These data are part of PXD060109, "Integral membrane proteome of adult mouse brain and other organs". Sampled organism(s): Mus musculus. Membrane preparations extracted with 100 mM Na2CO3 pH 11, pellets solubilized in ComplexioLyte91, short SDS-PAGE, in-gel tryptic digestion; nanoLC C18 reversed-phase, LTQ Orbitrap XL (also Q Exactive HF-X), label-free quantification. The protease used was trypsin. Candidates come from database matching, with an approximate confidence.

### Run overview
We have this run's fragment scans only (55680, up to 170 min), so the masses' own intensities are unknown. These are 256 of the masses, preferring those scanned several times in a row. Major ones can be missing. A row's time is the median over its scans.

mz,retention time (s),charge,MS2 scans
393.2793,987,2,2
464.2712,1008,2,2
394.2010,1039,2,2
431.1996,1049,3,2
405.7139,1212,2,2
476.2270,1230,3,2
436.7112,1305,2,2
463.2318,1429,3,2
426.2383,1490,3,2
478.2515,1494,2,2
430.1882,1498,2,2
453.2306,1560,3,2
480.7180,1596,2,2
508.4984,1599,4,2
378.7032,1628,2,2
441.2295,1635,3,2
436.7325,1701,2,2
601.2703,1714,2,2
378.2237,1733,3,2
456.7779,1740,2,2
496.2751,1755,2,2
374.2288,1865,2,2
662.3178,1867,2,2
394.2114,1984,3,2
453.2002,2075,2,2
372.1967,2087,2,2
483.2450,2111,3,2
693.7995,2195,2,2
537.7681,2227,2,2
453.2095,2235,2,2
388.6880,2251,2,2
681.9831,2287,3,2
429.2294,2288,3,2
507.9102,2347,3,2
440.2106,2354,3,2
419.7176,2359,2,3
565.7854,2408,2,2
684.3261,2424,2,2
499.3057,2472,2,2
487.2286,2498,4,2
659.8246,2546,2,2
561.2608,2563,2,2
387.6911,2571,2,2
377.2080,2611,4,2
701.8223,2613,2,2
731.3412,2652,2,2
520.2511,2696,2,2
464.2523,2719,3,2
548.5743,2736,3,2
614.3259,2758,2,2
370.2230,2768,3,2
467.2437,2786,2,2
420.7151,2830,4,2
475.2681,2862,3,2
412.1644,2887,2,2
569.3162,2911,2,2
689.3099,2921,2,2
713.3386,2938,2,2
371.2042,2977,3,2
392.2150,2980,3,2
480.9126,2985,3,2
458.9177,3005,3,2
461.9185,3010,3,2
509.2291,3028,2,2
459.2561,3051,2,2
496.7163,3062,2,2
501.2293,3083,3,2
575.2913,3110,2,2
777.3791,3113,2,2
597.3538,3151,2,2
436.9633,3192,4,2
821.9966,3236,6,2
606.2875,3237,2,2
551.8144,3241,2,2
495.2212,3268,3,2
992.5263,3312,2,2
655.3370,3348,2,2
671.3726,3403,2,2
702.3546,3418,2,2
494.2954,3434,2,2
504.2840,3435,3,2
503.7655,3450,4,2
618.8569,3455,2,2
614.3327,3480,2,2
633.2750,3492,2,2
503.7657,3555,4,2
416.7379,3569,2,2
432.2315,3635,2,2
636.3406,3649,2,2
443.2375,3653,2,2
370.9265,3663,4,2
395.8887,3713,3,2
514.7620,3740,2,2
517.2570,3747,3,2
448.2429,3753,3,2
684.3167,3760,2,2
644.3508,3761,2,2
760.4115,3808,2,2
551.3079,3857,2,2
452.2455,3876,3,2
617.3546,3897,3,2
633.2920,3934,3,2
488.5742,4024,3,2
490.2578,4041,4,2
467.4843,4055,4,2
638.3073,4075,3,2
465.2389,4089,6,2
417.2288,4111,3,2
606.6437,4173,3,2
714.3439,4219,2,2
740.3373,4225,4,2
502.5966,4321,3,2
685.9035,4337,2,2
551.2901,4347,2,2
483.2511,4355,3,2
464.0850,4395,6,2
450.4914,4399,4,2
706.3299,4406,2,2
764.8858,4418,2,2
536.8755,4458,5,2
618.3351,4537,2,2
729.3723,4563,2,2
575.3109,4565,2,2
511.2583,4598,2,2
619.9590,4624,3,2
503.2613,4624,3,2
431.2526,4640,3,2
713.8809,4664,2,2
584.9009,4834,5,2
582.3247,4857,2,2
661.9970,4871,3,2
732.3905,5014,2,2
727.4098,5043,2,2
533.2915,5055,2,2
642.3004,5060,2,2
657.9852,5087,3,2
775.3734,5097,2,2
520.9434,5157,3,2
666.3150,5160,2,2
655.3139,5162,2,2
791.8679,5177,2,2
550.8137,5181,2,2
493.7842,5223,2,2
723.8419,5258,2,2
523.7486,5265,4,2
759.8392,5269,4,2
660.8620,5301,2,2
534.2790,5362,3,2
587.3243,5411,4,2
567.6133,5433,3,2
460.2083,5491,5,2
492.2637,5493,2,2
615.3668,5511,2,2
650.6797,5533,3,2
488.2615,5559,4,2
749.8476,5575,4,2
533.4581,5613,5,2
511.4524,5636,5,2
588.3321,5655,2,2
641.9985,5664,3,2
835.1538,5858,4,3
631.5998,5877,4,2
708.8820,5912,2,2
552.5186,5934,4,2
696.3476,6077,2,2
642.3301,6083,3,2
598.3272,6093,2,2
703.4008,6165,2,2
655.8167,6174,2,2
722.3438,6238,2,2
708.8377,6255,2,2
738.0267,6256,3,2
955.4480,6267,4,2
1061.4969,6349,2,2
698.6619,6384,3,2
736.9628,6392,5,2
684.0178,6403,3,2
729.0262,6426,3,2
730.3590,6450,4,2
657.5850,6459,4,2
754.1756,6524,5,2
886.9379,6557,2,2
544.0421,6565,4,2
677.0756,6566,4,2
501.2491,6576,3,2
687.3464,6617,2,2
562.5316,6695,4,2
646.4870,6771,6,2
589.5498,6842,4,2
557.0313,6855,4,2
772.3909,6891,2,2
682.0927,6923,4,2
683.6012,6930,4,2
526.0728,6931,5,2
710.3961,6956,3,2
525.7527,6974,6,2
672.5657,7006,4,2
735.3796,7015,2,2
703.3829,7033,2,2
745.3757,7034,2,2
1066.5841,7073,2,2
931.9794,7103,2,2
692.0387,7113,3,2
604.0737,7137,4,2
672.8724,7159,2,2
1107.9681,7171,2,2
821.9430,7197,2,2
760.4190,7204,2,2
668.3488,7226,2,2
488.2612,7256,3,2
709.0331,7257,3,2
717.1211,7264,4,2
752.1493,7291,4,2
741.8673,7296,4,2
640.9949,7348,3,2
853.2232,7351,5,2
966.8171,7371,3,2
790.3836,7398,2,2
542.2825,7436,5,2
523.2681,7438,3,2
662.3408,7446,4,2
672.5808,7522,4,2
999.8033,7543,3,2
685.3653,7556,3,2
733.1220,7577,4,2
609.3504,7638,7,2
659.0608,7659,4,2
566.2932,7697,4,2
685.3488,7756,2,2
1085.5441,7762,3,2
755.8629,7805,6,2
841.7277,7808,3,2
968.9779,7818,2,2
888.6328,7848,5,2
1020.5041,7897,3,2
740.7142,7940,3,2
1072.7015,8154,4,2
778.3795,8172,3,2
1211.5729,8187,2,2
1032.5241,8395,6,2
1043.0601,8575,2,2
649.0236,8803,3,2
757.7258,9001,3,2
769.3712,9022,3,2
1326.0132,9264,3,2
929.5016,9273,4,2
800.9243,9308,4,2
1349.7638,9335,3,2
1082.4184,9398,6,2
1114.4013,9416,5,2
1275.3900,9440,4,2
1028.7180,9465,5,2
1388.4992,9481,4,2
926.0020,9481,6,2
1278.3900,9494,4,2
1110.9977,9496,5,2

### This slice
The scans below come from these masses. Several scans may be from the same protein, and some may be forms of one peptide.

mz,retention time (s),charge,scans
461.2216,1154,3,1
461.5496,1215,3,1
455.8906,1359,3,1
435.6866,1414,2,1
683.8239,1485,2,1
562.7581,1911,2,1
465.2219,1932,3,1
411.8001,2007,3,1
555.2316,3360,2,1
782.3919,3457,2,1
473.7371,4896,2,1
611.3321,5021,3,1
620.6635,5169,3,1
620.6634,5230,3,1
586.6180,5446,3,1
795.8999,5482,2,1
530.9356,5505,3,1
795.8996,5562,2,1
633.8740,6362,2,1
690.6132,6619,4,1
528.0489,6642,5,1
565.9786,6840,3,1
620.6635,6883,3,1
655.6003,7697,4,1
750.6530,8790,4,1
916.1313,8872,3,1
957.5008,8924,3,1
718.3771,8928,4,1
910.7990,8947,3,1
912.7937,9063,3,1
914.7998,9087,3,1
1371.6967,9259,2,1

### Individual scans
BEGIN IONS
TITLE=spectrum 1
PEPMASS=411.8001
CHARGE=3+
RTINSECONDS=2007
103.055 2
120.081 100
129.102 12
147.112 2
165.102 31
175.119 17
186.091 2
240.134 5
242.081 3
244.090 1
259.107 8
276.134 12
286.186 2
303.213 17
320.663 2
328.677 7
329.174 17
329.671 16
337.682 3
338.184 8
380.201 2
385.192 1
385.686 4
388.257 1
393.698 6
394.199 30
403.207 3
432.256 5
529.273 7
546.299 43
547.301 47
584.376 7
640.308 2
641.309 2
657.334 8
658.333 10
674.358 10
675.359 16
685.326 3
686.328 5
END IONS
Best candidate: no reliable match

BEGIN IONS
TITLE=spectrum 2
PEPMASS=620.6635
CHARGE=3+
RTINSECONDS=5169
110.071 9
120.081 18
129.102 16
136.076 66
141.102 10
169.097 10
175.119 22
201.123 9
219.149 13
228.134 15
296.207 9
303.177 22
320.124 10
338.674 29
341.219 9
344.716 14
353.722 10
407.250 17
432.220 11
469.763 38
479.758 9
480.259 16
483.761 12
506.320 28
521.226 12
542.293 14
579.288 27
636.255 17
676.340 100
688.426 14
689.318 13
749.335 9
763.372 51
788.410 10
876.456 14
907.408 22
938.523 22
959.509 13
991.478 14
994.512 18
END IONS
Best candidate: IRHVISYS(fo)LSPFEQR
Confidence: 0.90
From: Cytochrome b-c1 complex subunit 8 (Uqcrq, Q9CQ69)
Fragment assignments:
  175.119 y1+
  303.177 y2+
  432.220 y3+
  579.288 y4+
  676.340 y5+
  338.674 y5++
  763.372 y6+
  876.456 y7+
  991.478 y8+
  407.250 b3+
  506.320 b4+
  353.722 b6++
  688.426 b6-H2O+
  344.716 b6-H2O++
  483.761 b8-H2O++
  201.123 internal IS
  110.071 imm. H
  120.081 imm. F
  136.076 imm. Y

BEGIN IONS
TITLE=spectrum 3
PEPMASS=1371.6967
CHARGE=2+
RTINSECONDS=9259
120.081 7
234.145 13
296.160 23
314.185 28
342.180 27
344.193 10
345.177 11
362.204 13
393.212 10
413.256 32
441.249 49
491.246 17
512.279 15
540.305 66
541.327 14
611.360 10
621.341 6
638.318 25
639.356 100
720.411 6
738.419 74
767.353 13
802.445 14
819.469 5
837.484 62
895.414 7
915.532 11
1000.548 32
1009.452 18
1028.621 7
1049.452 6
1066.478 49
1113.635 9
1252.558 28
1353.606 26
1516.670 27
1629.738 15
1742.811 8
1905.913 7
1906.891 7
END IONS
Best candidate: (fo)-VAPPFVVVYLIYTWGNQEFEQSK
Confidence: 0.90
From: Cytochrome b-c1 complex subunit 8 (Uqcrq, Q9CQ69)
Fragment assignments:
  234.145 y2+
  362.204 y3+
  491.246 y4+
  638.318 y5+
  767.353 y6+
  895.414 y7+
  1009.452 y8+
  1066.478 y9+
  1252.558 y10+
  1353.606 y11+
  1516.670 y12+
  1629.738 y13+
  1905.913 y15+
  296.160 b3+
  393.212 b4+
  639.356 b6+
  738.419 b7+
  837.484 b8+
  1000.548 b9+
  1113.635 b10+
  344.193 y3-H2O+
  345.177 y3-NH3+
  1049.452 y9-NH3+
  621.341 b6-H2O+
  720.411 b7-H2O+
  819.469 b8-H2O+
  342.180 internal PPF
  441.249 internal PPFV
  120.081 imm. F

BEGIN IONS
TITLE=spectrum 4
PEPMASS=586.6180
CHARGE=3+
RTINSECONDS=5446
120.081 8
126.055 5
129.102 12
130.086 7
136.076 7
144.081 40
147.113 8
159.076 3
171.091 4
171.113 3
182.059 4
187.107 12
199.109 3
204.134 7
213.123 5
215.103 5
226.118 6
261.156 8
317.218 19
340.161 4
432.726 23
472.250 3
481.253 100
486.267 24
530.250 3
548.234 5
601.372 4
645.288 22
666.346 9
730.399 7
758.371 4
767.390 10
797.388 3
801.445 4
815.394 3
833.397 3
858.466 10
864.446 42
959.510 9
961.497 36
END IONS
Best candidate: unidentified

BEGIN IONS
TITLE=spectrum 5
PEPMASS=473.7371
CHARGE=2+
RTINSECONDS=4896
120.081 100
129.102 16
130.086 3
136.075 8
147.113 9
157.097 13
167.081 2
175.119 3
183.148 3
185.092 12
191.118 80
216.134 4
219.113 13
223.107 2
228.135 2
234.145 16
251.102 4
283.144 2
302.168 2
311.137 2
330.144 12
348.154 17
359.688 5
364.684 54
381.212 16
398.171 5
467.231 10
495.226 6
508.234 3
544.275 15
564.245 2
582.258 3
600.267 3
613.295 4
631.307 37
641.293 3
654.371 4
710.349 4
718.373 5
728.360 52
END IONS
Best candidate: AFPSYFSK
Confidence: 0.99
From: Cytochrome b-c1 complex subunit 8 (Uqcrq, Q9CQ69)
Fragment assignments:
  147.113 y1+
  234.145 y2+
  381.212 y3+
  544.275 y4+
  631.307 y5+
  728.360 y6+
  364.684 y6++
  219.113 b2+
  129.102 y1-H2O+
  130.086 y1-NH3+
  216.134 y2-H2O+
  613.295 y5-H2O+
  710.349 y6-H2O+
  191.118 a2+
  157.097 internal PS-CO
  167.081 internal PS-H2O
  185.092 internal PS
  223.107 internal SY-CO
  251.102 internal SY
  283.144 internal YF-CO
  311.137 internal YF
  330.144 internal PSY-H2O
  348.154 internal PSY
  398.171 internal SYF
  495.226 internal FPSY
  582.258 internal PSYFS
  120.081 imm. F
  136.075 imm. Y

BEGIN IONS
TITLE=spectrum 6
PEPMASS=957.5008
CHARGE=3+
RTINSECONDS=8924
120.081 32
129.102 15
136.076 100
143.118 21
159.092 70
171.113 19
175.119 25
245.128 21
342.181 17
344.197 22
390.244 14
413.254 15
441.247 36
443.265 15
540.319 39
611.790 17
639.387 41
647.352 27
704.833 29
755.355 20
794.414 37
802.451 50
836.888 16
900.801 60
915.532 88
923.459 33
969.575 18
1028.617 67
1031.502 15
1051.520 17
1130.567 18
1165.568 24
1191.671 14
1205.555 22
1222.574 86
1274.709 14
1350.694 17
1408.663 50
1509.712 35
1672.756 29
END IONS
Best candidate: VAPPFVVVYLIYTWGNQEFEQSKR
Confidence: 0.99
From: Cytochrome b-c1 complex subunit 8 (Uqcrq, Q9CQ69)
Fragment assignments:
  175.119 y1+
  390.244 y3+
  647.352 y5+
  794.414 y6+
  923.459 y7+
  1051.520 y8+
  1165.568 y9+
  1222.574 y10+
  611.790 y10++
  1408.663 y11+
  704.833 y11++
  1509.712 y12+
  755.355 y12++
  1672.756 y13+
  836.888 y13++
  1031.502 y16++
  1130.567 y18++
  1350.694 y22++
  900.801 y22+++
  171.113 b2+
  1205.555 y10-NH3+
  143.118 a2+
  245.128 internal PF
  342.181 internal PPF
  344.197 internal PFV
  441.247 internal PPFV
  443.265 internal PFVV
  540.319 internal PPFVV
  639.387 internal PPFVVV
  120.081 imm. F
  136.076 imm. Y
  159.092 imm. W

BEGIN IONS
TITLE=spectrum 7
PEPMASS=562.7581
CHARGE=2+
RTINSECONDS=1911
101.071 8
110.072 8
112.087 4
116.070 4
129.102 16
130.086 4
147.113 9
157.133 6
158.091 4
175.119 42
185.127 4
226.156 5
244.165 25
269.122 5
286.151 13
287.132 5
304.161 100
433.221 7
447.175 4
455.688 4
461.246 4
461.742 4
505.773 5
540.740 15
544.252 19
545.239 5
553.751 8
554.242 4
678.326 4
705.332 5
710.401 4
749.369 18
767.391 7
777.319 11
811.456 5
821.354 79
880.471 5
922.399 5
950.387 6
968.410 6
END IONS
Best candidate: unknown

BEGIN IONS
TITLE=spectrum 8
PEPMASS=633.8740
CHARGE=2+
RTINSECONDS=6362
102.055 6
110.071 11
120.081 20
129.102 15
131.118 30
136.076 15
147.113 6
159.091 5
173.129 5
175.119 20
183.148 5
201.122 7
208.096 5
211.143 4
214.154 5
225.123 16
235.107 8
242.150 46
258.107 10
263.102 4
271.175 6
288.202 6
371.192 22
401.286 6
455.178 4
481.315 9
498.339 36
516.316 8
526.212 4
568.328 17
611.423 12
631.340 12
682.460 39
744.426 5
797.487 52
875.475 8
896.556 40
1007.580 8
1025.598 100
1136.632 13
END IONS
Best candidate: IQEVDALPILR
Confidence: 0.99
From: Amino acid permease/ SLC12A domain-containing protein (Q8C6Y2)
Fragment assignments:
  175.119 y1+
  288.202 y2+
  401.286 y3+
  498.339 y4+
  611.423 y5+
  682.460 y6+
  797.487 y7+
  896.556 y8+
  1025.598 y9+
  242.150 b2+
  371.192 b3+
  271.175 y2-NH3+
  481.315 y4-NH3+
  1007.580 y9-H2O+
  1136.632 y10-NH3+
  568.328 y10-H2O++
  225.123 b2-NH3+
  214.154 a2+
  183.148 internal LP-CO
  211.143 internal LP
  258.107 internal QE
  102.055 imm. E

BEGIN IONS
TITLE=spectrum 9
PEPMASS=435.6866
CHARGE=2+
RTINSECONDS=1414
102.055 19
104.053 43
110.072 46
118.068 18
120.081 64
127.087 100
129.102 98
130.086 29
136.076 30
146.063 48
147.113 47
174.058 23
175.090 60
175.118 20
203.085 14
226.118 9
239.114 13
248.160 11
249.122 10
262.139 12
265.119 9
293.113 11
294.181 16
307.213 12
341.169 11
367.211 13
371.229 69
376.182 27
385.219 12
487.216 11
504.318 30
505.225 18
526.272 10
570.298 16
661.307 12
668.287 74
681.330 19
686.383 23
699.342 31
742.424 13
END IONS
Best candidate: AMYENDK
Confidence: 0.99
From: Cytochrome b-c1 complex subunit 8 (Uqcrq, Q9CQ69)
Fragment assignments:
  147.113 y1+
  262.139 y2+
  376.182 y3+
  505.225 y4+
  668.287 y5+
  203.085 b2+
  129.102 y1-H2O+
  130.086 y1-NH3+
  487.216 y4-H2O+
  175.090 a2+
  102.055 imm. E
  104.053 imm. M
  136.076 imm. Y

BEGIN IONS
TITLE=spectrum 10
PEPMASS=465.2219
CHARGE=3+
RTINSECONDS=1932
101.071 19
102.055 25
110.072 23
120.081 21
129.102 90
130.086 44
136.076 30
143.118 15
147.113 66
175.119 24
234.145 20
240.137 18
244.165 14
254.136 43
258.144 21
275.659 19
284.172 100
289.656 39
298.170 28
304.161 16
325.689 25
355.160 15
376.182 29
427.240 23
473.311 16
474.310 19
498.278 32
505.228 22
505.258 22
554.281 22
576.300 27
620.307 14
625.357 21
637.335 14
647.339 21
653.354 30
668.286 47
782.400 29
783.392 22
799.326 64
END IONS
Relative to scan 9, this peptide measures about 523.29 Da heavier. Recurring here: scan 9's y1+, y3+, y4+ and y5+.
Best candidate: (fo)-RKNPAMYENDK
Confidence: 0.55
Alternative assignments: RK(fo)NPAMYENDK, 0.30; another sequence or form, 0.15
From: Cytochrome b-c1 complex subunit 8 (Uqcrq, Q9CQ69)
Fragment assignments (best match):
  147.113 y1+
  376.182 y3+
  505.228 y4+
  668.286 y5+
  799.326 y6+
  427.240 b3+
  298.170 b5++
  129.102 y1-H2O+
  130.086 y1-NH3+
  254.136 b4-NH3++
  289.656 b5-NH3++
  102.055 imm. E
  136.076 imm. Y

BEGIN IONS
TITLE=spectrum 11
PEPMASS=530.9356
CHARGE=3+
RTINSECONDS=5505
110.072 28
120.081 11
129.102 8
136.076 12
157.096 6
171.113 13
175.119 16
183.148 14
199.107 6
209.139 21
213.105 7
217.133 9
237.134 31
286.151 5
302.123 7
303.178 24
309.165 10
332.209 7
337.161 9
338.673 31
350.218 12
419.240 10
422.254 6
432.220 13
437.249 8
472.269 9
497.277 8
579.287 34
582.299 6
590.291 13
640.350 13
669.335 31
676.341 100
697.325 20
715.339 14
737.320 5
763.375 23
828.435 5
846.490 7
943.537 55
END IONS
Against scan 2, the neutral mass is about 269.18 Da lighter. The peaks in common include that scan's y1+, y2+, y3+, y4+, y5+, y5++ and y6+. Moved by the same mass: scan 2's b4+ to 237.134 (b2+ here).
Best candidate: HVISYS(fo)LSPFEQR
Confidence: 0.90
From: Cytochrome b-c1 complex subunit 8 (Uqcrq, Q9CQ69)
Fragment assignments:
  175.119 y1+
  303.178 y2+
  432.220 y3+
  579.287 y4+
  676.341 y5+
  338.673 y5++
  763.375 y6+
  237.134 b2+
  350.218 b3+
  437.249 b4+
  715.339 b6+
  286.151 y2-NH3+
  332.209 b3-H2O+
  419.240 b4-H2O+
  582.299 b5-H2O+
  697.325 b6-H2O+
  209.139 a2+
  110.072 imm. H
  120.081 imm. F
  136.076 imm. Y

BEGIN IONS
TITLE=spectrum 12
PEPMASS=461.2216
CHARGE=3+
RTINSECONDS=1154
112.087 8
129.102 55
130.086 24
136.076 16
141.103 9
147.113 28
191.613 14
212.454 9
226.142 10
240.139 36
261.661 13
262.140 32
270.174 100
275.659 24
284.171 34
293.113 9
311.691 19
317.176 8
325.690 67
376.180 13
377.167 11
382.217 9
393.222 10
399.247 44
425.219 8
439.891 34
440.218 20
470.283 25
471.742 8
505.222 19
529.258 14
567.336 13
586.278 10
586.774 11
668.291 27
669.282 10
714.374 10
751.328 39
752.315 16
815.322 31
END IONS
Relative to scan 9, this peptide measures about 511.28 Da heavier. Shared peaks include that scan's y1+, y2+, y3+, y4+ and y5+. Shifted by that mass: scan 9's b2+ to 714.374 (b6+ here).
Best candidate: RKNPAM(ox)YENDK
Confidence: 0.99
From: Cytochrome b-c1 complex subunit 8 (Uqcrq, Q9CQ69)
Fragment assignments:
  147.113 y1+
  262.140 y2+
  376.180 y3+
  505.222 y4+
  668.291 y5+
  815.322 y6+
  399.247 b3+
  567.336 b5+
  284.171 b5++
  714.374 b6+
  129.102 y1-H2O+
  130.086 y1-NH3+
  751.328 y6-CH4SO+
  382.217 b3-NH3+
  191.613 b3-NH3++
  240.139 b4-NH3++
  275.659 b5-NH3++
  439.891 precursor-CH4SO+++
  293.113 internal YE
  112.087 imm. R-NH3
  136.076 imm. Y

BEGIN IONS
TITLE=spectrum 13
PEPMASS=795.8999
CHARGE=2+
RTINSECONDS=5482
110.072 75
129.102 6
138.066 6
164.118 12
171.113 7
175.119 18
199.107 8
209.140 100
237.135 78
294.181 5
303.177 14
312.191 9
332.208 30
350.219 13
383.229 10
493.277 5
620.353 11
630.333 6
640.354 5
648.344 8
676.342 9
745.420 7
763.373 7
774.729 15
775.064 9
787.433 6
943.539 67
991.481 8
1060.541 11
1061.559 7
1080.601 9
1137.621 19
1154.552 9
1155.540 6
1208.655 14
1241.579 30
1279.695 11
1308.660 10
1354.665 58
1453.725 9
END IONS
Same neutral mass as scan 11, at another charge and at about the same time. Recurring here: scan 11's b2+, b3+, y1+, y2+, y5+ and y6+.
Best candidate: HVISYS(fo)LSPFEQR
Confidence: 0.85
Alternative assignments: another sequence or form, 0.15
From: Cytochrome b-c1 complex subunit 8 (Uqcrq, Q9CQ69)
Fragment assignments:
  175.119 y1+
  303.177 y2+
  676.342 y5+
  763.373 y6+
  991.481 y8+
  1154.552 y9+
  1241.579 y10+
  1354.665 y11+
  1453.725 y12+
  237.135 b2+
  350.219 b3+
  332.208 b3-H2O+
  209.140 a2+
  110.072 imm. H

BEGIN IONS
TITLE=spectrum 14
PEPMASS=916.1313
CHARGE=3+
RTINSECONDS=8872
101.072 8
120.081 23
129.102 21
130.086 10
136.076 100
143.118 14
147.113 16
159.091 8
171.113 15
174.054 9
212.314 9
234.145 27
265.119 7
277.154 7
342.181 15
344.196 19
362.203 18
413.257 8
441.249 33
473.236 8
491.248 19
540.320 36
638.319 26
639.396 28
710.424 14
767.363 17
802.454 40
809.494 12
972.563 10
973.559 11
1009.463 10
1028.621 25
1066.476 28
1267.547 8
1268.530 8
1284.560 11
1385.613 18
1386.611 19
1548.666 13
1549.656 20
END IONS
Relative to scan 3, the neutral mass is about 3.99 Da heavier. Recurring here: that scan's y2+, y3+, y4+, y5+, y6+, y8+ and y9+.
Best candidate: VAPPFVVVYLIYTW(diox)GNQEFEQSK
Confidence: 0.90
From: Cytochrome b-c1 complex subunit 8 (Uqcrq, Q9CQ69)
Fragment assignments:
  147.113 y1+
  234.145 y2+
  362.203 y3+
  491.248 y4+
  638.319 y5+
  767.363 y6+
  1009.463 y8+
  1066.476 y9+
  1284.560 y10+
  1385.613 y11+
  1548.666 y12+
  171.113 b2+
  710.424 b7+
  809.494 b8+
  972.563 b9+
  129.102 y1-H2O+
  130.086 y1-NH3+
  344.196 y3-H2O+
  473.236 y4-H2O+
  1267.547 y10-NH3+
  143.118 a2+
  265.119 internal YT
  277.154 internal YL
  342.181 internal PPF
  441.249 internal PPFV
  540.320 internal PPFVV
  101.072 imm. Q
  120.081 imm. F
  136.076 imm. Y
  159.091 imm. W
  973.559 b9+ isotope
  1386.611 y11+ isotope

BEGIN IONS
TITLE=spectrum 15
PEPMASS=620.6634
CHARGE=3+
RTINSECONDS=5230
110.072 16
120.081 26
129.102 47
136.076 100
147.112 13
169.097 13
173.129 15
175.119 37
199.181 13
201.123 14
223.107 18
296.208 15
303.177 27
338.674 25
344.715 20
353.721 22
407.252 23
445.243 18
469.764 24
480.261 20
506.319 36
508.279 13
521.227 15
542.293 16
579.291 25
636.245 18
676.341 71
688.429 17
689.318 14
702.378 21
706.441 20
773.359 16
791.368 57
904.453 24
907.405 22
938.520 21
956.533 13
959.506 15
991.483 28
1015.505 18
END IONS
The same precursor as scan 2. A modification may sit on another residue here, which would move the fragments between the two sites. Recurring here: that scan's b4+, b6++, y1+, y2+, y4+, y5+, y5++ and y8+.
Best candidate: IRHVISYSLS(fo)PFEQR
Confidence: 0.90
From: Cytochrome b-c1 complex subunit 8 (Uqcrq, Q9CQ69)
Fragment assignments:
  175.119 y1+
  303.177 y2+
  579.291 y4+
  676.341 y5+
  338.674 y5++
  791.368 y6+
  904.453 y7+
  991.483 y8+
  407.252 b3+
  506.319 b4+
  706.441 b6+
  353.721 b6++
  956.533 b8+
  773.359 y6-H2O+
  688.429 b6-H2O+
  344.715 b6-H2O++
  938.520 b8-H2O+
  469.764 b8-H2O++
  173.129 internal IS-CO
  201.123 internal IS
  110.072 imm. H
  120.081 imm. F
  136.076 imm. Y

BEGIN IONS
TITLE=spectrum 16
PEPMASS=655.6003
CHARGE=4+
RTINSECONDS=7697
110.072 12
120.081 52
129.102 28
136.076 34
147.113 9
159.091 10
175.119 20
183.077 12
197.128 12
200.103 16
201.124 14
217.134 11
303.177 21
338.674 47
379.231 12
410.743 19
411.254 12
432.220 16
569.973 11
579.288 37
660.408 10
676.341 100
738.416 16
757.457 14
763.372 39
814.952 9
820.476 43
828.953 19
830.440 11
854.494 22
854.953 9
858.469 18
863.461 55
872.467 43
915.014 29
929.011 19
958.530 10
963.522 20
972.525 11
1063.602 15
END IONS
Compared with scan 2, the neutral mass is about 759.40 Da heavier. Shared peaks include scan 2's y1+, y2+, y3+, y4+, y5+, y5++ and y6+.
Best candidate: EFGNLARIRHVISYSLSPFEQR
Confidence: 0.90
From: Cytochrome b-c1 complex subunit 8 (Uqcrq, Q9CQ69)
Fragment assignments:
  175.119 y1+
  303.177 y2+
  432.220 y3+
  579.288 y4+
  676.341 y5+
  338.674 y5++
  763.372 y6+
  828.953 b14++
  872.467 b15++
  929.011 b16++
  972.525 b17++
  738.416 b13-H2O++
  863.461 b15-H2O++
  963.522 b17-H2O++
  201.124 internal IS
  110.072 imm. H
  120.081 imm. F
  136.076 imm. Y

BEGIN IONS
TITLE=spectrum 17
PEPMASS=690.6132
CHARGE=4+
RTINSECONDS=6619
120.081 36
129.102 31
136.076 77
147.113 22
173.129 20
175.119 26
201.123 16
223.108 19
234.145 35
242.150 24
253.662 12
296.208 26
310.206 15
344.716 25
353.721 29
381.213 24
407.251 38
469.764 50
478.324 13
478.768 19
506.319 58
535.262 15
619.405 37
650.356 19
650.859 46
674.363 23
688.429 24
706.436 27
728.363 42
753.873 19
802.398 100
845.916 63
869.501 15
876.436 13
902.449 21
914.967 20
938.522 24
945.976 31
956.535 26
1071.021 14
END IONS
Against scan 5, this peptide measures about 1812.96 Da heavier. The peaks in common include that scan's y1+, y2+, y3+ and y6+.
Best candidate: IRHVISYSLSPFEQRAFPSYFSK
Confidence: 0.99
From: Cytochrome b-c1 complex subunit 8 (Uqcrq, Q9CQ69)
Fragment assignments:
  147.113 y1+
  234.145 y2+
  381.213 y3+
  728.363 y6+
  753.873 y12++
  802.398 y13++
  535.262 y13+++
  845.916 y14++
  902.449 y15++
  945.976 y16++
  1071.021 y18++
  407.251 b3+
  506.319 b4+
  253.662 b4++
  619.405 b5+
  310.206 b5++
  706.436 b6+
  353.721 b6++
  869.501 b7+
  956.535 b8+
  478.768 b8++
  129.102 y1-H2O+
  688.429 b6-H2O+
  344.716 b6-H2O++
  938.522 b8-H2O+
  469.764 b8-H2O++
  478.324 a4+
  173.129 internal IS-CO
  201.123 internal IS
  120.081 imm. F
  136.076 imm. Y

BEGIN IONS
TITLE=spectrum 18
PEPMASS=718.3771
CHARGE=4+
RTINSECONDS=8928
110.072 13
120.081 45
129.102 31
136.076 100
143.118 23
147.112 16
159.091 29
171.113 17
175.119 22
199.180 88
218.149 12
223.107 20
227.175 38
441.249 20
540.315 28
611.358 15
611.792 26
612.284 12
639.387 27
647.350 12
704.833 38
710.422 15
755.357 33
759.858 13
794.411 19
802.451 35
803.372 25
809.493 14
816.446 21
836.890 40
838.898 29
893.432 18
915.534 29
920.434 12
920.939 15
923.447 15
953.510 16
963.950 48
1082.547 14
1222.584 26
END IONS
The same neutral mass as scan 6, at another charge and at about the same time. Shared peaks include that scan's y1+, y5+, y6+, y10+, y10++, y11++, y12++ and y13++.
Best candidate: VAPPFVVVYLIYTWGNQEFEQSKR
Confidence: 0.99
From: Cytochrome b-c1 complex subunit 8 (Uqcrq, Q9CQ69)
Fragment assignments:
  175.119 y1+
  647.350 y5+
  794.411 y6+
  1222.584 y10+
  611.792 y10++
  704.833 y11++
  755.357 y12++
  836.890 y13++
  893.432 y14++
  171.113 b2+
  611.358 b6+
  710.422 b7+
  809.493 b8+
  143.118 a2+
  199.180 internal LI-CO
  227.175 internal LI
  441.249 internal PPFV
  540.315 internal PPFVV
  639.387 internal PPFVVV
  120.081 imm. F
  136.076 imm. Y
  159.091 imm. W

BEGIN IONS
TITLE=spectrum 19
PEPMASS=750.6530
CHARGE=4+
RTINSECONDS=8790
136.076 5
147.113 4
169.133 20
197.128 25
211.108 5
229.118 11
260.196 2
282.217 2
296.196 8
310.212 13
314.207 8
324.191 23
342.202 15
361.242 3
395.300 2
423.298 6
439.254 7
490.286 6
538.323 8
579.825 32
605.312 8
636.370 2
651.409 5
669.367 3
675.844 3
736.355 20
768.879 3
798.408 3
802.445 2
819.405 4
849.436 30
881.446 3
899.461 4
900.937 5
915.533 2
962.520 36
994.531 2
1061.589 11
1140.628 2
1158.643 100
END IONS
Best candidate: VAPPFVVVYLIYTWGNQEFEQSKRK at M+1
Confidence: 0.60
Alternative assignments: another sequence or form, 0.40
From: Cytochrome b-c1 complex subunit 8 (Uqcrq, Q9CQ69), if the peptide is right
Fragment assignments:
  147.113 y1+
  675.844 y11++
  768.879 y12++
  819.405 y13++
  900.937 y14++
  136.076 imm. Y

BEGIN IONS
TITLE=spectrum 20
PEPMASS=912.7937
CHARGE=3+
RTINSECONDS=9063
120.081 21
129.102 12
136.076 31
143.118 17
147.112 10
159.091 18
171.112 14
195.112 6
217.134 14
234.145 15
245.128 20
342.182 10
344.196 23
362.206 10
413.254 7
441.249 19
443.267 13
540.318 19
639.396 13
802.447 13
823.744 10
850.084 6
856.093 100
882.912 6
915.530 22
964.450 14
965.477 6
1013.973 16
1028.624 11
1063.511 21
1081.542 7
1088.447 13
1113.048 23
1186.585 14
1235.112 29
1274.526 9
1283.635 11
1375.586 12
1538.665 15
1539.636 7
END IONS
Relative to scan 14, the neutral mass is about 10.01 Da lighter. Shared peaks include scan 14's b2+, y1+, y2+ and y3+. Shifted by that mass: scan 14's y10+ to 1274.526, y11+ to 1375.586, y12+ to 1538.665.
Best candidate: VAPPFVVVYLIYTWGNQEFEQSK and a sodium ion in place of a proton (+21.982 Da), position not fixed by the fragments
Confidence: 0.90
From: Cytochrome b-c1 complex subunit 8 (Uqcrq, Q9CQ69)
Fragment assignments:
  147.112 y1+
  234.145 y2+
  362.206 y3+
  1088.447 y9+
  1274.526 y10+
  1375.586 y11+
  1538.665 y12+
  882.912 y14++
  964.450 y15++
  1013.973 y16++
  1063.511 y17++
  1113.048 y18++
  1186.585 y19++
  1235.112 y20++
  823.744 y20+++
  1283.635 y21++
  856.093 y21+++
  171.112 b2+
  129.102 y1-H2O+
  344.196 y3-H2O+
  143.118 a2+
  195.112 internal PP
  217.134 internal PF-CO
  245.128 internal PF
  342.182 internal PPF
  441.249 internal PPFV
  443.267 internal PFVV
  540.318 internal PPFVV
  120.081 imm. F
  136.076 imm. Y
  159.091 imm. W

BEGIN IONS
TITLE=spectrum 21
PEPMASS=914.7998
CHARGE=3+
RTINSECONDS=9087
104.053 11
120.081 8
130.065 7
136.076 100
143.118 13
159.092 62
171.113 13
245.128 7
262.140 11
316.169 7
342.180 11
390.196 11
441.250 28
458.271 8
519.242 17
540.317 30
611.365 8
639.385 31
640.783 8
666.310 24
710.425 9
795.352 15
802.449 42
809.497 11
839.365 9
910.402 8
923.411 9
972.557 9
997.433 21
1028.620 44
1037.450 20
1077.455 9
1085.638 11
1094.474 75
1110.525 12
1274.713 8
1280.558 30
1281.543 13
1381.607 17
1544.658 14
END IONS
Compared with scan 14, the neutral mass is about 3.99 Da lighter. Recurring here: scan 14's b2+, b7+, b8+ and b9+. Moved by the same mass: that scan's y10+ to 1280.558, y11+ to 1381.607, y12+ to 1544.658.
Best candidate: VAPPFVVVYLIYTWGNQEFEQS(fo)K
Confidence: 0.90
From: Cytochrome b-c1 complex subunit 8 (Uqcrq, Q9CQ69)
Fragment assignments:
  262.140 y2+
  390.196 y3+
  519.242 y4+
  666.310 y5+
  795.352 y6+
  923.411 y7+
  1037.450 y8+
  1094.474 y9+
  1280.558 y10+
  640.783 y10++
  1381.607 y11+
  1544.658 y12+
  171.113 b2+
  710.425 b7+
  809.497 b8+
  972.557 b9+
  1085.638 b10+
  1077.455 y9-NH3+
  143.118 a2+
  245.128 internal PF
  342.180 internal PPF
  441.250 internal PPFV
  540.317 internal PPFVV
  639.385 internal PPFVVV
  120.081 imm. F
  136.076 imm. Y
  159.092 imm. W

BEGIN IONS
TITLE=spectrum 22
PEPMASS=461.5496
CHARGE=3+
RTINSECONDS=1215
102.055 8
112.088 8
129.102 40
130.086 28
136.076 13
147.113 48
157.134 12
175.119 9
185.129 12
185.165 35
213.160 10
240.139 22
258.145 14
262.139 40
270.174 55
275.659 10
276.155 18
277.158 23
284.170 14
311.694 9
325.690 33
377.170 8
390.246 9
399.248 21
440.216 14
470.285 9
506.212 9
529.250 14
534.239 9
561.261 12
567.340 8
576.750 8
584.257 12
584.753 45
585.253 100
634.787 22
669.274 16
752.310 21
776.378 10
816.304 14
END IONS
Relative to scan 12, this peptide measures about 0.98 Da heavier. Shared peaks include scan 12's b3+, b5+, b5++, y1+ and y2+. Moved by the same mass: that scan's y3+ to 377.170, y4+ to 506.212, y5+ to 669.274, y6+ to 816.304.
Best candidate: RKNPAM(ox)YEN(deam)DK
Confidence: 0.99
From: Cytochrome b-c1 complex subunit 8 (Uqcrq, Q9CQ69)
Fragment assignments:
  147.113 y1+
  262.139 y2+
  377.170 y3+
  506.212 y4+
  669.274 y5+
  816.304 y6+
  399.248 b3+
  567.340 b5+
  284.170 b5++
  561.261 b9++
  129.102 y1-H2O+
  130.086 y1-NH3+
  752.310 y6-CH4SO+
  240.139 b4-NH3++
  275.659 b5-NH3++
  440.216 precursor-CH4SO+++
  102.055 imm. E
  112.088 imm. R-NH3
  136.076 imm. Y

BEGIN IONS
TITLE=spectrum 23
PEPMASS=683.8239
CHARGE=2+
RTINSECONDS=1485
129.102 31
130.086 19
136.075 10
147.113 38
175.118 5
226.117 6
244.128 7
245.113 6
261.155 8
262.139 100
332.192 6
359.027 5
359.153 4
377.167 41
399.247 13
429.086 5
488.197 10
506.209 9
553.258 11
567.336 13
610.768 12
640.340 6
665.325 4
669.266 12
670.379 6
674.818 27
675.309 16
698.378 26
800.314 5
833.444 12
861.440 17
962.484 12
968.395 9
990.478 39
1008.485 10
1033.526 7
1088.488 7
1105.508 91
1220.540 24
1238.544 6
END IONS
Relative to scan 22, the neutral mass is about 15.99 Da lighter. The peaks in common include that scan's b3+, b5+, y1+, y2+, y3+, y4+ and y5+. Moved by the same mass, divided by the ion's charge: scan 22's b9++ to 553.258, y6+ to 800.314.
Best candidate: RKNPAMYEN(deam)DK
Confidence: 0.99
From: Cytochrome b-c1 complex subunit 8 (Uqcrq, Q9CQ69)
Fragment assignments:
  147.113 y1+
  262.139 y2+
  377.167 y3+
  506.209 y4+
  669.266 y5+
  800.314 y6+
  968.395 y8+
  399.247 b3+
  567.336 b5+
  698.378 b6+
  861.440 b7+
  990.478 b8+
  1105.508 b9+
  553.258 b9++
  1220.540 b10+
  610.768 b10++
  129.102 y1-H2O+
  130.086 y1-NH3+
  244.128 y2-H2O+
  245.113 y2-NH3+
  359.153 y3-H2O+
  488.197 y4-H2O+
  1088.488 b9-NH3+
  670.379 a6+
  833.444 a7+
  962.484 a8+
  674.818 precursor-H2O++
  675.309 precursor-NH3++
  136.075 imm. Y

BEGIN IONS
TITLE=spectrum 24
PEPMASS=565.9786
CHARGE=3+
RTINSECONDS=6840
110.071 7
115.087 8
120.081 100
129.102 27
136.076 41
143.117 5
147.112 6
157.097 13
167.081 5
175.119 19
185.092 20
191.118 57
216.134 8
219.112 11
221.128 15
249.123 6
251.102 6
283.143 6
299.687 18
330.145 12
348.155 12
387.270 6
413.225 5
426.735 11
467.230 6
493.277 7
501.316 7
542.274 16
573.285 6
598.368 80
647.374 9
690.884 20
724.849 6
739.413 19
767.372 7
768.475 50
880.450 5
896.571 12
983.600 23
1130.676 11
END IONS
Against scan 5, this peptide measures about 749.45 Da heavier. Recurring here: that scan's b2+. Shifted by that mass, divided by the ion's charge: scan 5's y1+ to 896.571 (y8+ here), y2+ to 983.600 (y9+ here), y3+ to 1130.676 (y10+ here), y6++ to 739.413 (y13++ here).
Best candidate: AFPSYFSKGIPNVLR
Confidence: 0.99
From: Cytochrome b-c1 complex subunit 8 (Uqcrq, Q9CQ69)
Fragment assignments:
  175.119 y1+
  387.270 y3+
  501.316 y4+
  598.368 y5+
  299.687 y5++
  768.475 y7+
  896.571 y8+
  983.600 y9+
  1130.676 y10+
  647.374 y11++
  690.884 y12++
  739.413 y13++
  493.277 y13+++
  219.112 b2+
  191.118 a2+
  157.097 internal PS-CO
  167.081 internal PS-H2O
  185.092 internal PS
  216.134 internal SK
  251.102 internal SY
  330.145 internal PSY-H2O
  348.155 internal PSY
  120.081 imm. F
  136.076 imm. Y

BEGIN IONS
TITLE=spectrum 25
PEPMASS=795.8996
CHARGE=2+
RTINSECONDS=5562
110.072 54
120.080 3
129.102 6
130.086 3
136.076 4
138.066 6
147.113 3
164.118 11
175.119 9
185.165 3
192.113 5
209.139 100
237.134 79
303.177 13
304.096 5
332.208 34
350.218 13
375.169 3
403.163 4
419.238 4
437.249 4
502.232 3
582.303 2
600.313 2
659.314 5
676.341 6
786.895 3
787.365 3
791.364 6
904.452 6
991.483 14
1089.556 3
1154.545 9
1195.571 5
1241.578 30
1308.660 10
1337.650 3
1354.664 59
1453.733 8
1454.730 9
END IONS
The same neutral mass as scan 11, in a different charge state. A modification may sit on another residue here, which would move the fragments between the two sites. Shared peaks include scan 11's b2+, b3+, b4+, y1+, y2+ and y5+.
Best candidate: HVISYSLS(fo)PFEQR
Confidence: 0.90
From: Cytochrome b-c1 complex subunit 8 (Uqcrq, Q9CQ69)
Fragment assignments:
  175.119 y1+
  303.177 y2+
  676.341 y5+
  791.364 y6+
  904.452 y7+
  991.483 y8+
  1154.545 y9+
  1241.578 y10+
  1354.664 y11+
  1453.733 y12+
  237.134 b2+
  350.218 b3+
  437.249 b4+
  600.313 b5+
  659.314 y5-NH3+
  332.208 b3-H2O+
  419.238 b4-H2O+
  582.303 b5-H2O+
  209.139 a2+
  786.895 precursor-H2O++
  502.232 internal PFEQ
  110.072 imm. H
  120.080 imm. F
  136.076 imm. Y
  1454.730 y12+ isotope

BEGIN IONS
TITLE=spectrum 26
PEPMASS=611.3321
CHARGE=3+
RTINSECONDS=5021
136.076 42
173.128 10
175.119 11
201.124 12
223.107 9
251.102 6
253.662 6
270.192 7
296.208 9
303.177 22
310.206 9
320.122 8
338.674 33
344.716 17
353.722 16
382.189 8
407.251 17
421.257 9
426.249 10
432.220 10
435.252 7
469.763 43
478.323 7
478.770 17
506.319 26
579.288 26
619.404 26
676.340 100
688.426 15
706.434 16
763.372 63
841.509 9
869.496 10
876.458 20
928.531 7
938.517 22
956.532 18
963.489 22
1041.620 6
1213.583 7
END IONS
Relative to scan 15, this peptide measures about 27.99 Da lighter. Recurring here: scan 15's b6+, b6++, b8+, y1+, y2+, y4+, y5+ and y5++. Moved by the same mass: that scan's y6+ to 763.372, y7+ to 876.458, y8+ to 963.489.
Best candidate: IRHVISYSLSPFEQR
Confidence: 0.99
From: Cytochrome b-c1 complex subunit 8 (Uqcrq, Q9CQ69)
Fragment assignments:
  175.119 y1+
  303.177 y2+
  432.220 y3+
  579.288 y4+
  676.340 y5+
  338.674 y5++
  763.372 y6+
  382.189 y6++
  876.458 y7+
  963.489 y8+
  1213.583 y10+
  270.192 b2+
  407.251 b3+
  506.319 b4+
  253.662 b4++
  619.404 b5+
  310.206 b5++
  706.434 b6+
  353.722 b6++
  869.496 b7+
  435.252 b7++
  956.532 b8+
  478.770 b8++
  688.426 b6-H2O+
  344.716 b6-H2O++
  426.249 b7-H2O++
  938.517 b8-H2O+
  469.763 b8-H2O++
  478.323 a4+
  841.509 a7+
  928.531 a8+
  173.128 internal IS-CO
  201.124 internal IS
  223.107 internal SY-CO
  251.102 internal SY
  136.076 imm. Y

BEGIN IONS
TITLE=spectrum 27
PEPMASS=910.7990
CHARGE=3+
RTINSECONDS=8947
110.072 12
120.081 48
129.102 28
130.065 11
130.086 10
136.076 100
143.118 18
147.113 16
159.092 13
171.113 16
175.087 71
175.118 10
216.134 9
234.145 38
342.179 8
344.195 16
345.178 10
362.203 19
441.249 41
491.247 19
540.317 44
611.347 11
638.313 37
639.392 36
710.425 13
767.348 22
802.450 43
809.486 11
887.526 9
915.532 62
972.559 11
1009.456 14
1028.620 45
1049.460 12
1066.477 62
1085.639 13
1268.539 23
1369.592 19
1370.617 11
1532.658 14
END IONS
Against scan 20, the neutral mass is about 5.98 Da lighter. Recurring here: scan 20's b2+, y1+, y2+ and y3+. Shifted by that mass: that scan's y10+ to 1268.539, y11+ to 1369.592, y12+ to 1532.658.
Best candidate: VAPPFVVVYLIYTW(ox)GNQEFEQSK
Confidence: 0.90
From: Cytochrome b-c1 complex subunit 8 (Uqcrq, Q9CQ69)
Fragment assignments:
  147.113 y1+
  234.145 y2+
  362.203 y3+
  491.247 y4+
  638.313 y5+
  767.348 y6+
  1009.456 y8+
  1066.477 y9+
  1268.539 y10+
  1369.592 y11+
  1532.658 y12+
  171.113 b2+
  611.347 b6+
  710.425 b7+
  809.486 b8+
  972.559 b9+
  1085.639 b10+
  129.102 y1-H2O+
  130.086 y1-NH3+
  216.134 y2-H2O+
  344.195 y3-H2O+
  345.178 y3-NH3+
  1049.460 y9-NH3+
  143.118 a2+
  342.179 internal PPF
  441.249 internal PPFV
  540.317 internal PPFVV
  120.081 imm. F
  136.076 imm. Y
  159.092 imm. W

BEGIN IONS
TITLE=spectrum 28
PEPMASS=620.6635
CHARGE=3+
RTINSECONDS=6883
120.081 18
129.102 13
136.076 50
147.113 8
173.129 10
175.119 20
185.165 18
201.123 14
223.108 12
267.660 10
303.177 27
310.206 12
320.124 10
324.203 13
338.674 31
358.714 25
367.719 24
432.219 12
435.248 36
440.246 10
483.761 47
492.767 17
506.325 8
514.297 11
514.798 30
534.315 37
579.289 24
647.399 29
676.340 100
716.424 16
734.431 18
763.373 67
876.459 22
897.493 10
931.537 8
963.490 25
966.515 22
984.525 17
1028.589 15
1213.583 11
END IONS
The same precursor as scan 2, but 29 min later. A modification may sit on another residue here, which would move the fragments between the two sites. Shared peaks include that scan's y1+, y2+, y3+, y4+, y5+, y5++, y6+ and y7+.
Best candidate: (fo)-IRHVISYSLSPFEQR
Confidence: 0.90
From: Cytochrome b-c1 complex subunit 8 (Uqcrq, Q9CQ69)
Fragment assignments:
  175.119 y1+
  303.177 y2+
  432.219 y3+
  579.289 y4+
  676.340 y5+
  338.674 y5++
  763.373 y6+
  876.459 y7+
  963.490 y8+
  1213.583 y10+
  435.248 b3+
  534.315 b4+
  267.660 b4++
  647.399 b5+
  324.203 b5++
  734.431 b6+
  367.719 b6++
  897.493 b7+
  984.525 b8+
  492.767 b8++
  716.424 b6-H2O+
  358.714 b6-H2O++
  440.246 b7-H2O++
  966.515 b8-H2O+
  483.761 b8-H2O++
  173.129 internal IS-CO
  201.123 internal IS
  120.081 imm. F
  136.076 imm. Y

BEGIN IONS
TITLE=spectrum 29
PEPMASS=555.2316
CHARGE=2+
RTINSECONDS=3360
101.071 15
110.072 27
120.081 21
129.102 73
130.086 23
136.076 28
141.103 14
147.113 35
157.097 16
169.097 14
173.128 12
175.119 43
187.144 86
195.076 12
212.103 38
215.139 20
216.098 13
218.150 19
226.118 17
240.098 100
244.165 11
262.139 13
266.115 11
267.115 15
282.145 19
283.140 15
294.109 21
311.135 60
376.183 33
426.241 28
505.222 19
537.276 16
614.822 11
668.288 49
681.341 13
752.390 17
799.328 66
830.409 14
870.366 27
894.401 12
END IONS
Relative to scan 9, this peptide measures about 239.09 Da heavier. Recurring here: that scan's y1+, y2+, y3+, y4+ and y5+.
Best candidate: (fo)-NPAMYENDK
Confidence: 0.85
Alternative assignments: another sequence or form, 0.15
From: Cytochrome b-c1 complex subunit 8 (Uqcrq, Q9CQ69)
Fragment assignments:
  147.113 y1+
  262.139 y2+
  376.183 y3+
  505.222 y4+
  668.288 y5+
  799.328 y6+
  870.366 y7+
  240.098 b2+
  311.135 b3+
  129.102 y1-H2O+
  130.086 y1-NH3+
  294.109 b3-NH3+
  212.103 a2+
  283.140 a3+
  141.103 internal PA-CO
  169.097 internal PA
  136.076 imm. Y

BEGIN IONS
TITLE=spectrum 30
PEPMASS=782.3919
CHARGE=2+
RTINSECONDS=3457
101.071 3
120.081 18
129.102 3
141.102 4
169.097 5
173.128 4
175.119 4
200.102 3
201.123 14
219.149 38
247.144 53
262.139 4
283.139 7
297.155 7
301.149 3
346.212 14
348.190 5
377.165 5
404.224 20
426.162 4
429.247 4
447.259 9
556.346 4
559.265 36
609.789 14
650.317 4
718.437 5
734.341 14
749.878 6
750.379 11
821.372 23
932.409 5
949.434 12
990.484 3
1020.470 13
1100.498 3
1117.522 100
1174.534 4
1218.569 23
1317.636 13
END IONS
Best candidate: FVVTPAQSGTGDAGTR
Confidence: 0.99
From: Amino acid permease/ SLC12A domain-containing protein (Q8C6Y2)
Fragment assignments:
  175.119 y1+
  404.224 y4+
  734.341 y8+
  821.372 y9+
  949.434 y10+
  1020.470 y11+
  1117.522 y12+
  559.265 y12++
  1218.569 y13+
  609.789 y13++
  1317.636 y14+
  247.144 b2+
  346.212 b3+
  447.259 b4+
  932.409 y10-NH3+
  1100.498 y12-NH3+
  650.317 y14-H2O++
  429.247 b4-H2O+
  219.149 a2+
  141.102 internal PA-CO
  169.097 internal PA
  173.128 internal VT-CO
  200.102 internal AQ
  201.123 internal VT
  297.155 internal PAQ
  101.071 imm. Q
  120.081 imm. F

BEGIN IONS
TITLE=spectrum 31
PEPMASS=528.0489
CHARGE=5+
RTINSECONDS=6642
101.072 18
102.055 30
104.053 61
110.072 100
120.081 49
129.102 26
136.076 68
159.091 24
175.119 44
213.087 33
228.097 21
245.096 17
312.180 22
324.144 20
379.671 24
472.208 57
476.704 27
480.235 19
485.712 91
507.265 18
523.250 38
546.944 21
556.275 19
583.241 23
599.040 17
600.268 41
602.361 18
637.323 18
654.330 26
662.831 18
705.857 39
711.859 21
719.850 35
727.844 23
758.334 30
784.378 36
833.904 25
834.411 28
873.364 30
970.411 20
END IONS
Best candidate: (ac)-AMVKRFFESYHEVPDGTQC(cam)HR
Confidence: 0.99
From: NADH dehydrogenase [ubiquinone] 1 alpha subcomplex subunit 11 (Ndufa11, G5E814)
Fragment assignments:
  175.119 y1+
  312.180 y2+
  472.208 y3+
  600.268 y4+
  758.334 y6+
  379.671 y6++
  873.364 y7+
  970.411 y8+
  485.712 y8++
  324.144 y8+++
  245.096 b2+
  719.850 b11++
  480.235 b11+++
  784.378 b12++
  523.250 b12+++
  833.904 b13++
  556.275 b13+++
  228.097 y3-NH3++
  583.241 y4-NH3+
  476.704 y8-H2O++
  213.087 internal PD
  101.072 imm. Q
  102.055 imm. E
  104.053 imm. M
  110.072 imm. H
  120.081 imm. F
  136.076 imm. Y
  834.411 b13++ isotope

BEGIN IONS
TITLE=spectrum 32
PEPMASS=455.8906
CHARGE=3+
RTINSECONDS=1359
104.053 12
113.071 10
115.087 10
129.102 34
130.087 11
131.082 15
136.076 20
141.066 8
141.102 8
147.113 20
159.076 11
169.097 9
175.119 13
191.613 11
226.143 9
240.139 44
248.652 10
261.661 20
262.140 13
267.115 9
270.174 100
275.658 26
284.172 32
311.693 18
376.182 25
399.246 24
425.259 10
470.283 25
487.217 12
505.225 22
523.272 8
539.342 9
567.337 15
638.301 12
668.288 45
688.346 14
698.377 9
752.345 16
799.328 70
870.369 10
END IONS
Against scan 23, this peptide measures about 0.98 Da lighter. Shared peaks include scan 23's b3+, b5+, b6+, y1+ and y2+. Shifted by that mass: scan 23's y3+ to 376.182, y4+ to 505.225, y5+ to 668.288, y6+ to 799.328.
Best candidate: RKNPAMYENDK
Confidence: 0.99
From: Cytochrome b-c1 complex subunit 8 (Uqcrq, Q9CQ69)
Fragment assignments:
  147.113 y1+
  262.140 y2+
  376.182 y3+
  505.225 y4+
  668.288 y5+
  799.328 y6+
  870.369 y7+
  399.246 b3+
  248.652 b4++
  567.337 b5+
  284.172 b5++
  698.377 b6+
  129.102 y1-H2O+
  130.087 y1-NH3+
  487.217 y4-H2O+
  191.613 b3-NH3++
  240.139 b4-NH3++
  275.658 b5-NH3++
  539.342 a5+
  141.102 internal PA-CO
  169.097 internal PA
  104.053 imm. M
  136.076 imm. Y

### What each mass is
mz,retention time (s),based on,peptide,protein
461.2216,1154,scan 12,RKNPAM(ox)YENDK,Uqcrq
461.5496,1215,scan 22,RKNPAM(ox)YEN(deam)DK,Uqcrq
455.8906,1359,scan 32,RKNPAMYENDK,Uqcrq
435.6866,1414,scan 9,AMYENDK,Uqcrq
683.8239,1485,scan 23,RKNPAMYEN(deam)DK,Uqcrq
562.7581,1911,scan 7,unknown,-
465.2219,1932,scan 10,(fo)-RKNPAMYENDK (site uncertain),Uqcrq
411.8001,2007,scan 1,unknown,-
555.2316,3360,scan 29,(fo)-NPAMYENDK,Uqcrq
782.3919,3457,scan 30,FVVTPAQSGTGDAGTR,Amino acid permease/ SLC12A domain-containing protein (Q8C6Y2)
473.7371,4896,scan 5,AFPSYFSK,Uqcrq
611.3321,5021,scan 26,IRHVISYSLSPFEQR,Uqcrq
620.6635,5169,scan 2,IRHVISYS(fo)LSPFEQR,Uqcrq
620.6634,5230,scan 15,IRHVISYSLS(fo)PFEQR,Uqcrq
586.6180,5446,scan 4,unknown,-
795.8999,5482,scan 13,HVISYS(fo)LSPFEQR,Uqcrq
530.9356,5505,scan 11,HVISYS(fo)LSPFEQR,Uqcrq
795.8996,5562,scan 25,HVISYSLS(fo)PFEQR,Uqcrq
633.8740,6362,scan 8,IQEVDALPILR,Amino acid permease/ SLC12A domain-containing protein (Q8C6Y2)
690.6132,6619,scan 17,IRHVISYSLSPFEQRAFPSYFSK,Uqcrq
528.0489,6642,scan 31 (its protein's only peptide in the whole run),(ac)-AMVKRFFESYHEVPDGTQC(cam)HR,Ndufa11 (rests on one peptide)
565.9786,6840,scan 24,AFPSYFSKGIPNVLR,Uqcrq
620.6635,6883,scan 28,(fo)-IRHVISYSLSPFEQR,Uqcrq
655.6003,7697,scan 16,EFGNLARIRHVISYSLSPFEQR,Uqcrq
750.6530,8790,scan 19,VAPPFVVVYLIYTWGNQEFEQSKRK at M+1 (uncertain),"Uqcrq, if the peptide is right"
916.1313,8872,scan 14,VAPPFVVVYLIYTW(diox)GNQEFEQSK,Uqcrq
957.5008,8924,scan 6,VAPPFVVVYLIYTWGNQEFEQSKR,Uqcrq
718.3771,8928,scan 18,VAPPFVVVYLIYTWGNQEFEQSKR,Uqcrq
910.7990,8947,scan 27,VAPPFVVVYLIYTW(ox)GNQEFEQSK,Uqcrq
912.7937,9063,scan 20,"VAPPFVVVYLIYTWGNQEFEQSK, carrying a sodium ion in place of a proton (+21.982 Da) at an undetermined site",Uqcrq
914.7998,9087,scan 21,VAPPFVVVYLIYTWGNQEFEQS(fo)K,Uqcrq
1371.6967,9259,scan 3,(fo)-VAPPFVVVYLIYTWGNQEFEQSK,Uqcrq

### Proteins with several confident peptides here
- Scans 2, 3, 5, 6, 9, 10, 11, 12, 13, 14, 15, 16, 17, 18, 20, 21, 22, 23, 24, 25, 26, 27, 28, 29 and 32: 11 peptides of Cytochrome b-c1 complex subunit 8 (Uqcrq, Q9CQ69). These scans cover residues 4-40 and 49-82 of its 82 residues. Scan 19 may belong here too.
- Scans 8 and 30: 2 peptides of Amino acid permease/ SLC12A domain-containing protein (Q8C6Y2). These scans cover residues 5-20 and 52-62 of its 528 residues.